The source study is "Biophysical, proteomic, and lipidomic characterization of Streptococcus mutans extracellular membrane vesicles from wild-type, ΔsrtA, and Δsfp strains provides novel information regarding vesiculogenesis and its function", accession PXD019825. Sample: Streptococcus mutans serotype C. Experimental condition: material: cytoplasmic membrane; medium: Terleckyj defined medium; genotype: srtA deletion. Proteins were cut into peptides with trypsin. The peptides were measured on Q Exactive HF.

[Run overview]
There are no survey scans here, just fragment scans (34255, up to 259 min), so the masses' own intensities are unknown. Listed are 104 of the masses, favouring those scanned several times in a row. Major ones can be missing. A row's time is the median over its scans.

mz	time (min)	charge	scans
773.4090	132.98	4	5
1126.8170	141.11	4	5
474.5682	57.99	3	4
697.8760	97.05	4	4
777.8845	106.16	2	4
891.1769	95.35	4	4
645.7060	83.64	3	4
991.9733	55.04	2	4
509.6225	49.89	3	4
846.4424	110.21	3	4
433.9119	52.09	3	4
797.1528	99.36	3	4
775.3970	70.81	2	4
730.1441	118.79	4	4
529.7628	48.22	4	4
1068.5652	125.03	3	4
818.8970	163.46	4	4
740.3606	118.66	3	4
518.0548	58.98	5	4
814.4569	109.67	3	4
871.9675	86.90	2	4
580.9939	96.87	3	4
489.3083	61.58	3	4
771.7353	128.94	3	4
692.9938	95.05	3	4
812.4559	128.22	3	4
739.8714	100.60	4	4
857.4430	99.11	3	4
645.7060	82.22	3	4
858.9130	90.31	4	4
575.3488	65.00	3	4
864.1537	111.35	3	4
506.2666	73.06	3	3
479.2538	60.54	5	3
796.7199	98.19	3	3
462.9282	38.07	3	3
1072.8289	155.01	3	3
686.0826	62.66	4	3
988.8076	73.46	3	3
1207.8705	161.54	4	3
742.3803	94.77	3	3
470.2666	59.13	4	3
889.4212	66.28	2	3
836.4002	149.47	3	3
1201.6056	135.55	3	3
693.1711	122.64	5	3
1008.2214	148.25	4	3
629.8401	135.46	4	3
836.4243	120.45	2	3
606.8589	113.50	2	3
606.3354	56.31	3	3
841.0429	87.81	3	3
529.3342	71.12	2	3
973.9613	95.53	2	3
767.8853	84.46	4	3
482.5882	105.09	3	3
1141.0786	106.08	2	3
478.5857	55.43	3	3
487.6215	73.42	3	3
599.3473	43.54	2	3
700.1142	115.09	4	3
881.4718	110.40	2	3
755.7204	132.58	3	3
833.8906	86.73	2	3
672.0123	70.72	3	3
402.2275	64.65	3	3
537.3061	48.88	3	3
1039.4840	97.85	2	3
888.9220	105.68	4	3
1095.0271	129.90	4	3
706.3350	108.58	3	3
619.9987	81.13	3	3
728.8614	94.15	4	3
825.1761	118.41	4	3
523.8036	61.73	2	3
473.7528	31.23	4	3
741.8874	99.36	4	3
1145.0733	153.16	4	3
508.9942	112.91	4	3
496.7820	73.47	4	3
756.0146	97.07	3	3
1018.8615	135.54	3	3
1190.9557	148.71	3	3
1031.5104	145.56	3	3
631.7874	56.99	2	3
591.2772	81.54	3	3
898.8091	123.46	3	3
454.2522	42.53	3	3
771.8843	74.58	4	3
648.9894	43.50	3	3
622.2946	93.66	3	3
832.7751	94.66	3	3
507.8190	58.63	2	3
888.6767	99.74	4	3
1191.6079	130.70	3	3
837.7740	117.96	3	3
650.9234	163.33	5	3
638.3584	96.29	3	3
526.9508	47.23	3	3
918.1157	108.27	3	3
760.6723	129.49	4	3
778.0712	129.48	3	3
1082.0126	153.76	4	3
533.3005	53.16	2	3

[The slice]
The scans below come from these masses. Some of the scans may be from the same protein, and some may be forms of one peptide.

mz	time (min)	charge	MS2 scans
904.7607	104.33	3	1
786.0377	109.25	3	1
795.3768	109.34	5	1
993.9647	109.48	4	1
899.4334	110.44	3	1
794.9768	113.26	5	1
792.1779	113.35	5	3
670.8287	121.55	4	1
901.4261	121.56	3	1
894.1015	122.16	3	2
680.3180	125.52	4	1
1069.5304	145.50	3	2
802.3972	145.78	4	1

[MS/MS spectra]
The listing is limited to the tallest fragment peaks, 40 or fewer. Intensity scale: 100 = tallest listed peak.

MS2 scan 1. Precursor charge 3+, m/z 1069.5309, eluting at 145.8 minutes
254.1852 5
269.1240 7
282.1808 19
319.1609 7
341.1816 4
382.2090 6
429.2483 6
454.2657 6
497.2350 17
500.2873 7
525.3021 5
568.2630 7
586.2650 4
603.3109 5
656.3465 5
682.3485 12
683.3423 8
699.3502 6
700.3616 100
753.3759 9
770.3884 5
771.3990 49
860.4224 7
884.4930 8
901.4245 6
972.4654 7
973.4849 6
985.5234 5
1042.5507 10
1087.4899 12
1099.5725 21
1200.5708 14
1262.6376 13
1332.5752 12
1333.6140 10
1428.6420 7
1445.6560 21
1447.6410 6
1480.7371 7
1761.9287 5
Peptide: NMPGSVIAMANMDIPAIFAYGGTIAPGNLDGK [99%]
Interpreted peaks: 319.1609 y3 | 603.3109 y6 | 700.3616 y7 | 771.3990 y8 | 985.5234 y10 | 1042.5507 y11 | 1099.5725 y12 | 1262.6376 y13 | 1480.7371 y15 | 1761.9287 y18 | 586.2650 b6 | 699.3502 b7 | 770.3884 b8 | 901.4245 b9 | 972.4654 b10 | 1332.5752 b13 | 1445.6560 b14 | 682.3485 y7-H2O | 683.3423 y7-NH3 | 1428.6420 b14-NH3 | 269.1240 int PGN | 282.1808 int IPA | 341.1816 int PGSV | 382.2090 int PGNL | 429.2483 int PAIF | 454.2657 int PGSVI | 497.2350 int PGNLD | 500.2873 int PAIFA | 525.3021 int PGSVIA

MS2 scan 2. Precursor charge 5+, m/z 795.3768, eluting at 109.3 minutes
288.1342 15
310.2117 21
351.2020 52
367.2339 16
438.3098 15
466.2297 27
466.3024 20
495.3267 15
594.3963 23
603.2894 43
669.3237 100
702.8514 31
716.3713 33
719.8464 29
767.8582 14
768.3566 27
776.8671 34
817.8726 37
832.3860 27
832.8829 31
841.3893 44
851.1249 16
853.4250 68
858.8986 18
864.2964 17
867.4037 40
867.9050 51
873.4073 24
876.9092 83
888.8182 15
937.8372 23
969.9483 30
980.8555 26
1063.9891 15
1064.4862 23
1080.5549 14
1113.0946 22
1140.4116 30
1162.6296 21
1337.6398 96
Peptide: ATGM(ox)QDEDFEKPIVGVISTWAENTPC(cam)NIHLHDFGK [99%]
Interpreted peaks: 351.2020 y3 | 466.2297 y4 | 603.2894 y5 | 716.3713 y6 | 853.4250 y7 | 1080.5549 y9 | 1337.6398 y11 | 669.3237 y11^2 | 719.8464 y12^2 | 776.8671 y13^2 | 841.3893 y14^2 | 876.9092 y15^2 | 969.9483 y16^2 | 1063.9891 y18^2 | 864.2964 b8 | 1140.4116 b10 | 817.8726 b15^2 | 867.4037 b16^2 | 767.8582 y13-H2O^2 | 768.3566 y13-NH3^2 | 832.3860 y14-H2O^2 | 832.8829 y14-NH3^2 | 867.9050 y15-H2O^2 | 858.8986 b16-NH3^2 | 288.1342 int TW | 310.2117 int PIV | 367.2339 int PIVG | 438.3098 int KPIV | 466.3024 int PIVGV | 1064.4862 y18^2 isotope

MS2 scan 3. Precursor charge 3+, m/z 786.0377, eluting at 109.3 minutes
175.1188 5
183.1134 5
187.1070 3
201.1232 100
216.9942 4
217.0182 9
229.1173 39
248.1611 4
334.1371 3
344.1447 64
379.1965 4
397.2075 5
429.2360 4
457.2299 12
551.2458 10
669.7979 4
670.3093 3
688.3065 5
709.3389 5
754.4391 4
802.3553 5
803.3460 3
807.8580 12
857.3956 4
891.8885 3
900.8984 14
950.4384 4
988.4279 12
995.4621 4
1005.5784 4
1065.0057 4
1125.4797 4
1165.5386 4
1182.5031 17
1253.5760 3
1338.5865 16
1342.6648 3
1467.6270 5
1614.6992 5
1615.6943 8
Peptide: DIDLVSVFEGVGHWNHGDMTK [99%]
Interpreted peaks: 248.1611 y2 | 379.1965 y3 | 551.2458 y5 | 688.3065 y6 | 802.3553 y7 | 988.4279 y8 | 1125.4797 y9 | 1182.5031 y10 | 1338.5865 y12 | 669.7979 y12^2 | 1467.6270 y13 | 1614.6992 y14 | 807.8580 y14^2 | 857.3956 y15^2 | 900.8984 y16^2 | 950.4384 y17^2 | 229.1173 b2 | 344.1447 b3 | 457.2299 b4 | 670.3093 y6-H2O | 891.8885 y16-H2O^2 | 201.1232 a2 | 187.1070 int VS | 334.1371 int FEG | 1615.6943 y14 isotope

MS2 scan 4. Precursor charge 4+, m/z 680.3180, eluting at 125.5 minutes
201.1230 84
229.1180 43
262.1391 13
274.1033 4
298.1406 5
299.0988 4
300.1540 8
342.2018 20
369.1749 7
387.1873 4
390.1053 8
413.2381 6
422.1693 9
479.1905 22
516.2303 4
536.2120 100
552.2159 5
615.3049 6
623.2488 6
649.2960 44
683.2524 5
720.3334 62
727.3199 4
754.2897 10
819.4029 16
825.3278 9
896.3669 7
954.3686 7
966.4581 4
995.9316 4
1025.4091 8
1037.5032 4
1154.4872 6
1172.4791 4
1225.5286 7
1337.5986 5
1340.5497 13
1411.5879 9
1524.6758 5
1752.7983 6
Peptide: DIIADSIEAAMGGHNADAFVAIGGC(cam)DK [99%]
Interpreted peaks: 262.1391 y2 | 422.1693 y3 | 479.1905 y4 | 536.2120 y5 | 649.2960 y6 | 720.3334 y7 | 819.4029 y8 | 1037.5032 y10 | 995.9316 y20^2 | 229.1180 b2 | 342.2018 b3 | 413.2381 b4 | 201.1230 a2 | 274.1033 int ADS | 300.1540 int IAD | 387.1873 int IADS | 390.1053 int GGC(cam)D

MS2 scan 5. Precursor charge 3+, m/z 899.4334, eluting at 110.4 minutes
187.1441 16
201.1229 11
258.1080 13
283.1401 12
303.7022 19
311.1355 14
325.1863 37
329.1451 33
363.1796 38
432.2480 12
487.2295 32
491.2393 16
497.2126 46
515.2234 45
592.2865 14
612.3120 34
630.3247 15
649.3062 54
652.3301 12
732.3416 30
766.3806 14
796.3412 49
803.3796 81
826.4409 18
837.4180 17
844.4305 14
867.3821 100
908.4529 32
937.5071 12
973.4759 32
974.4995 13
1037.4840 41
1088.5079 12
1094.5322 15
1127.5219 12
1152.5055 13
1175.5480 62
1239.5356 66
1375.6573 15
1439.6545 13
Peptide: EAGAWPVQFGTITVSDGIAM(ox)GTQGMR [99%]
Interpreted peaks: 363.1796 y3 | 491.2393 y4 | 592.2865 y5 | 649.3062 y6 | 796.3412 y7 | 867.3821 y8 | 1037.4840 y10 | 1152.5055 y11 | 1239.5356 y12 | 1439.6545 y14 | 258.1080 b3 | 329.1451 b4 | 515.2234 b5 | 732.3416 y7-CH4SO | 803.3796 y8-CH4SO | 1088.5079 y11-CH4SO | 1175.5480 y12-CH4SO | 1375.6573 y14-CH4SO | 311.1355 b4-H2O | 497.2126 b5-H2O | 1127.5219 b11-NH3 | 487.2295 a5 | 201.1229 int TV | 325.1863 int PVQ | 630.3247 int PVQFGT

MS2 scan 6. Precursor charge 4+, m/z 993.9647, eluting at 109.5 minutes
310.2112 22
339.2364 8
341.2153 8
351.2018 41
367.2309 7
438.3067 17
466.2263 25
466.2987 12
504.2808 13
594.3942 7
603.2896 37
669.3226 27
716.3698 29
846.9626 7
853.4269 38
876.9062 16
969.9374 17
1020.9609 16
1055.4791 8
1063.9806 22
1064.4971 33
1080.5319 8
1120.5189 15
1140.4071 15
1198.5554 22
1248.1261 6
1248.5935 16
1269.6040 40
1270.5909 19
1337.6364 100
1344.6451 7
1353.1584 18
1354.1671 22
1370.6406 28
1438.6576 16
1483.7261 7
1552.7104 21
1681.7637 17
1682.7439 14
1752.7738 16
The same neutral mass as scan 2, in a different charge state and at about the same time. Recurring here: that scan's y6, y7, y9, y11, y11^2, y15^2, y16^2 and y18^2.
Peptide: ATGM(ox)QDEDFEKPIVGVISTWAENTPC(cam)NIHLHDFGK [99%]
Interpreted peaks: 351.2018 y3 | 466.2263 y4 | 603.2896 y5 | 716.3698 y6 | 853.4269 y7 | 1080.5319 y9 | 1337.6364 y11 | 669.3226 y11^2 | 1552.7104 y13 | 1681.7637 y14 | 1752.7738 y15 | 876.9062 y15^2 | 969.9374 y16^2 | 1063.9806 y18^2 | 1120.5189 y19^2 | 1198.5554 y21^2 | 1248.1261 y22^2 | 1353.1584 y24^2 | 1248.5935 y32^3 | 1140.4071 b10 | 1055.4791 y18-NH3^2 | 1344.6451 y24-NH3^2 | 1438.6576 b26-NH3^2 | 310.2112 int PIV | 339.2364 int KPI | 367.2309 int PIVG | 438.3067 int KPIV | 466.2987 int PIVGV

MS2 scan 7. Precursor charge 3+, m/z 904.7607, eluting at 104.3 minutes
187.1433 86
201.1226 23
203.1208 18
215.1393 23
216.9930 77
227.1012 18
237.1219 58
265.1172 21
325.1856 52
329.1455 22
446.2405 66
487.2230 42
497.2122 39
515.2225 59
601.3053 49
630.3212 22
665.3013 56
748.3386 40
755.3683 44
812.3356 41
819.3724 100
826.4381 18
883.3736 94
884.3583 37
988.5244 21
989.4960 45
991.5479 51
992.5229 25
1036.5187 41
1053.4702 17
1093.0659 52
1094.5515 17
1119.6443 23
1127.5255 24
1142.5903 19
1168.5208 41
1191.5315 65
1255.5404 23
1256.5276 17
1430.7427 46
Relative to scan 5, this peptide measures about 15.98 Da heavier. The peaks in common include scan 5's b4 and b5. Shifted by that mass: that scan's y6 to 665.3013, y7 to 812.3356, y8 to 883.3736, y10 to 1053.4702, y12 to 1255.5404.
Peptide: EAGAWPVQFGTITVSDGIAM(ox)GTQGM(ox)R [90%]
Interpreted peaks: 665.3013 y6 | 812.3356 y7 | 883.3736 y8 | 1053.4702 y10 | 1168.5208 y11 | 1255.5404 y12 | 329.1455 b4 | 515.2225 b5 | 601.3053 y6-CH4SO | 748.3386 y7-CH4SO | 819.3724 y8-CH4SO | 1191.5315 y12-CH4SO | 497.2122 b5-H2O | 1127.5255 b11-NH3 | 325.1856 int PVQ | 630.3212 int PVQFGT

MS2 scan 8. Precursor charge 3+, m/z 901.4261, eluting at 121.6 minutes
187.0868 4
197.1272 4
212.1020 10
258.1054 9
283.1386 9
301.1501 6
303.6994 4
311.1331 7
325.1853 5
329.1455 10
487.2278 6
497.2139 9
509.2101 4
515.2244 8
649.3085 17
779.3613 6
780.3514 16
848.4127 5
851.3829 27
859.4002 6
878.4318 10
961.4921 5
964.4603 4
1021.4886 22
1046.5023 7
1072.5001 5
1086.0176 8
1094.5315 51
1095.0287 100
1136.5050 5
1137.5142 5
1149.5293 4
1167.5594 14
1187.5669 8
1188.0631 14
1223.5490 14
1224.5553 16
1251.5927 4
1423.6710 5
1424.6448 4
Peptide: not identified

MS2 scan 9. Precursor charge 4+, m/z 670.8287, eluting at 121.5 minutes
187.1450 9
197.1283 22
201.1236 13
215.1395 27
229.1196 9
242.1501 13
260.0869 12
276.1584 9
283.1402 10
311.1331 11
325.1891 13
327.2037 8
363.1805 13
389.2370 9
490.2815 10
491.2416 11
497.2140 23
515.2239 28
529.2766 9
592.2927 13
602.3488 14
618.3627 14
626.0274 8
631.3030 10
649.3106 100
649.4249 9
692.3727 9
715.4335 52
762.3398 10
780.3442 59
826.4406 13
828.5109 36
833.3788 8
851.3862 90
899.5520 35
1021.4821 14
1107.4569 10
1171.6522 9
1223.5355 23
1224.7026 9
Against scan 5, the neutral mass is about 15.99 Da lighter. Shared peaks include that scan's b5, y3, y4, y5 and y6. Moved by the same mass: scan 5's y7 to 780.3442, y8 to 851.3862, y10 to 1021.4821, y12 to 1223.5355.
Peptide: EAGAWPVQFGTITVSDGIAMGTQGMR [90%]
Interpreted peaks: 363.1805 y3 | 491.2416 y4 | 592.2927 y5 | 649.3106 y6 | 780.3442 y7 | 851.3862 y8 | 1021.4821 y10 | 1223.5355 y12 | 515.2239 b5 | 631.3030 y6-H2O | 762.3398 y7-H2O | 833.3788 y8-H2O | 311.1331 b4-H2O | 497.2140 b5-H2O | 187.1450 int TI-CO | 197.1283 int PV | 201.1236 int TV | 215.1395 int TI | 242.1501 int GIA | 260.0869 int SDG | 325.1891 int PVQ | 529.2766 int PVQFG

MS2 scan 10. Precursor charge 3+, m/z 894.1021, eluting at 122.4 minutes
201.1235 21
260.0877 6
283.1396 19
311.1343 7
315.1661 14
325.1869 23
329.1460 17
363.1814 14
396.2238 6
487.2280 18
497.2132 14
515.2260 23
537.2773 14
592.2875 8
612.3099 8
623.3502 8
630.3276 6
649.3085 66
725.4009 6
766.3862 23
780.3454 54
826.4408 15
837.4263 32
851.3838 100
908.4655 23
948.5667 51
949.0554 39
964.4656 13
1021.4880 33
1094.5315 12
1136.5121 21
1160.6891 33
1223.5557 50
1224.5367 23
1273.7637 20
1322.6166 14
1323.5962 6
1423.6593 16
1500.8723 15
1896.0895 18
The same neutral mass as scan 9, in a different charge state. The peaks in common include that scan's b5, y3, y5, y6, y7, y8, y10 and y12.
Peptide: EAGAWPVQFGTITVSDGIAMGTQGMR [99%]
Interpreted peaks: 363.1814 y3 | 592.2875 y5 | 649.3085 y6 | 780.3454 y7 | 851.3838 y8 | 964.4656 y9 | 1021.4880 y10 | 1136.5121 y11 | 1223.5557 y12 | 1322.6166 y13 | 1423.6593 y14 | 329.1460 b4 | 515.2260 b5 | 311.1343 b4-H2O | 497.2132 b5-H2O | 487.2280 a5 | 201.1235 int TV | 260.0877 int SDG | 325.1869 int PVQ | 630.3276 int PVQFGT

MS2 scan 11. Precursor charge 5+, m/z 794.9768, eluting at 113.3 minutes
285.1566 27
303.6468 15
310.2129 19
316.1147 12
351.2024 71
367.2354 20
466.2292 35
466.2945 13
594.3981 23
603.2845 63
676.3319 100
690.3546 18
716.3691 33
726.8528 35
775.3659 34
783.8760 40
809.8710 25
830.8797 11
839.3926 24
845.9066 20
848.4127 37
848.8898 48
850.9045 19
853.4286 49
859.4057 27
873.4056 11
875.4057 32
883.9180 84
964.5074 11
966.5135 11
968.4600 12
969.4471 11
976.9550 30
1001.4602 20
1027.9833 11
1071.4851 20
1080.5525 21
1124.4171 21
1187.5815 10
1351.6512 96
Peptide: ATGMQDEDFEKPIVGVISTWAENTPC(pam)NIHLHDFGK [40%]; or something else [60%]
Interpreted peaks: 351.2024 y3 | 466.2292 y4 | 603.2845 y5 | 716.3691 y6 | 853.4286 y7 | 966.5135 y8 | 1080.5525 y9 | 1351.6512 y11 | 676.3319 y11^2 | 726.8528 y12^2 | 783.8760 y13^2 | 883.9180 y15^2 | 976.9550 y16^2 | 1124.4171 b10 | 809.8710 b15^2 | 859.4057 b16^2 | 775.3659 y13-NH3^2 | 839.3926 y14-H2O^2 | 875.4057 y15-NH3^2 | 310.2129 int PIV | 367.2354 int PIVG

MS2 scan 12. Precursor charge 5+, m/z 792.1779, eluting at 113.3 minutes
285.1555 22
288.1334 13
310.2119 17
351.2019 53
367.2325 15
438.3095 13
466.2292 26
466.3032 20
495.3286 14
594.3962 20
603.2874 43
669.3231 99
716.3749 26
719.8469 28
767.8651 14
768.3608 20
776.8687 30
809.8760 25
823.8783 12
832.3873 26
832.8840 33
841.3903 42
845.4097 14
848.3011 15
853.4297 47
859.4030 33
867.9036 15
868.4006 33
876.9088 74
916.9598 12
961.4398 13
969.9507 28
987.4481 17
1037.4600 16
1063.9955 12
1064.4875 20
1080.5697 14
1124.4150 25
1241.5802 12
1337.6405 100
Against scan 6, the neutral mass is about 15.98 Da lighter. Shared peaks include that scan's y5, y6, y7, y11, y11^2, y15^2, y16^2 and y18^2. Moved by the same mass: that scan's b10 to 1124.4150.
Peptide: ATGMQDEDFEKPIVGVISTWAENTPC(cam)NIHLHDFGK [99%]
Interpreted peaks: 351.2019 y3 | 466.2292 y4 | 603.2874 y5 | 716.3749 y6 | 853.4297 y7 | 1337.6405 y11 | 669.3231 y11^2 | 719.8469 y12^2 | 776.8687 y13^2 | 841.3903 y14^2 | 876.9088 y15^2 | 969.9507 y16^2 | 1063.9955 y18^2 | 848.3011 b8 | 1124.4150 b10 | 809.8760 b15^2 | 859.4030 b16^2 | 767.8651 y13-H2O^2 | 768.3608 y13-NH3^2 | 832.3873 y14-H2O^2 | 832.8840 y14-NH3^2 | 867.9036 y15-H2O^2 | 868.4006 y15-NH3^2 | 961.4398 y16-NH3^2 | 288.1334 int TW | 310.2119 int PIV | 367.2325 int PIVG | 438.3095 int KPIV | 466.3032 int PIVGV

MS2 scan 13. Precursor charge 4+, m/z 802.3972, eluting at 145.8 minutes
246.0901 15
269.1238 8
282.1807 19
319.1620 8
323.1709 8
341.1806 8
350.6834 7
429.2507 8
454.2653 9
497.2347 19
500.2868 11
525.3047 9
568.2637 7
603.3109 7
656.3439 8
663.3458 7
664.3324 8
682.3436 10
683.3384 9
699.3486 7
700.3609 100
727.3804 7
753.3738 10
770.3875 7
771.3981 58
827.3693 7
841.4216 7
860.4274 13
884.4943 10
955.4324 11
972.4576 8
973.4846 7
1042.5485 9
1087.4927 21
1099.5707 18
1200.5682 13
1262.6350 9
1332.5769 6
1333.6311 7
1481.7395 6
Same neutral mass as scan 1, at another charge and at about the same time. Shared peaks include scan 1's b13, y3, y6, y7, y8, y11, y12 and y13.
Peptide: NMPGSVIAMANMDIPAIFAYGGTIAPGNLDGK [90%]
Interpreted peaks: 319.1620 y3 | 603.3109 y6 | 700.3609 y7 | 350.6834 y7^2 | 771.3981 y8 | 884.4943 y9 | 1042.5485 y11 | 1099.5707 y12 | 1262.6350 y13 | 246.0901 b2 | 699.3486 b7 | 770.3875 b8 | 972.4576 b10 | 1332.5769 b13 | 682.3436 y7-H2O | 683.3384 y7-NH3 | 955.4324 b10-NH3 | 269.1238 int PGN | 282.1807 int IPA | 341.1806 int PGSV | 429.2507 int PAIF | 454.2653 int PGSVI | 497.2347 int PGNLD | 500.2868 int PAIFA | 525.3047 int PGSVIA | 663.3458 int PAIFAY

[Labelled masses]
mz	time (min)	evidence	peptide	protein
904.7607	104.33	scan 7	EAGAWPVQFGTITVSDGIAM(ox)GTQGM(ox)R	ilvD
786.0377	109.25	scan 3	DIDLVSVFEGVGHWNHGDMTK	ilvD
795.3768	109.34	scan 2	ATGM(ox)QDEDFEKPIVGVISTWAENTPC(cam)NIHLHDFGK	ilvD
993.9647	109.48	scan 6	ATGM(ox)QDEDFEKPIVGVISTWAENTPC(cam)NIHLHDFGK	ilvD
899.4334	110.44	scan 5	EAGAWPVQFGTITVSDGIAM(ox)GTQGMR	ilvD
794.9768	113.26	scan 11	ATGMQDEDFEKPIVGVISTWAENTPC(pam)NIHLHDFGK (only a guess)	ilvD, if the peptide is right
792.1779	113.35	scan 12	ATGMQDEDFEKPIVGVISTWAENTPC(cam)NIHLHDFGK	ilvD
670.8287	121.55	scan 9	EAGAWPVQFGTITVSDGIAMGTQGMR	ilvD
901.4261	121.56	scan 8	no label	-
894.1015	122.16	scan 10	EAGAWPVQFGTITVSDGIAMGTQGMR	ilvD
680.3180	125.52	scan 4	DIIADSIEAAMGGHNADAFVAIGGC(cam)DK	ilvD
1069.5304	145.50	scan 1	NMPGSVIAMANMDIPAIFAYGGTIAPGNLDGK	ilvD
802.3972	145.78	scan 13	NMPGSVIAMANMDIPAIFAYGGTIAPGNLDGK	ilvD

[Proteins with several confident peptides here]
- Scans 1, 2, 3, 4, 5, 6, 7, 9, 10, 12 and 13: 5 peptides of Dihydroxy-acid dehydratase (ilvD, Q8DRT7). These scans cover residues 31-65, 73-98 and 105-184 of its 571 residues. Scan 11 may belong here too.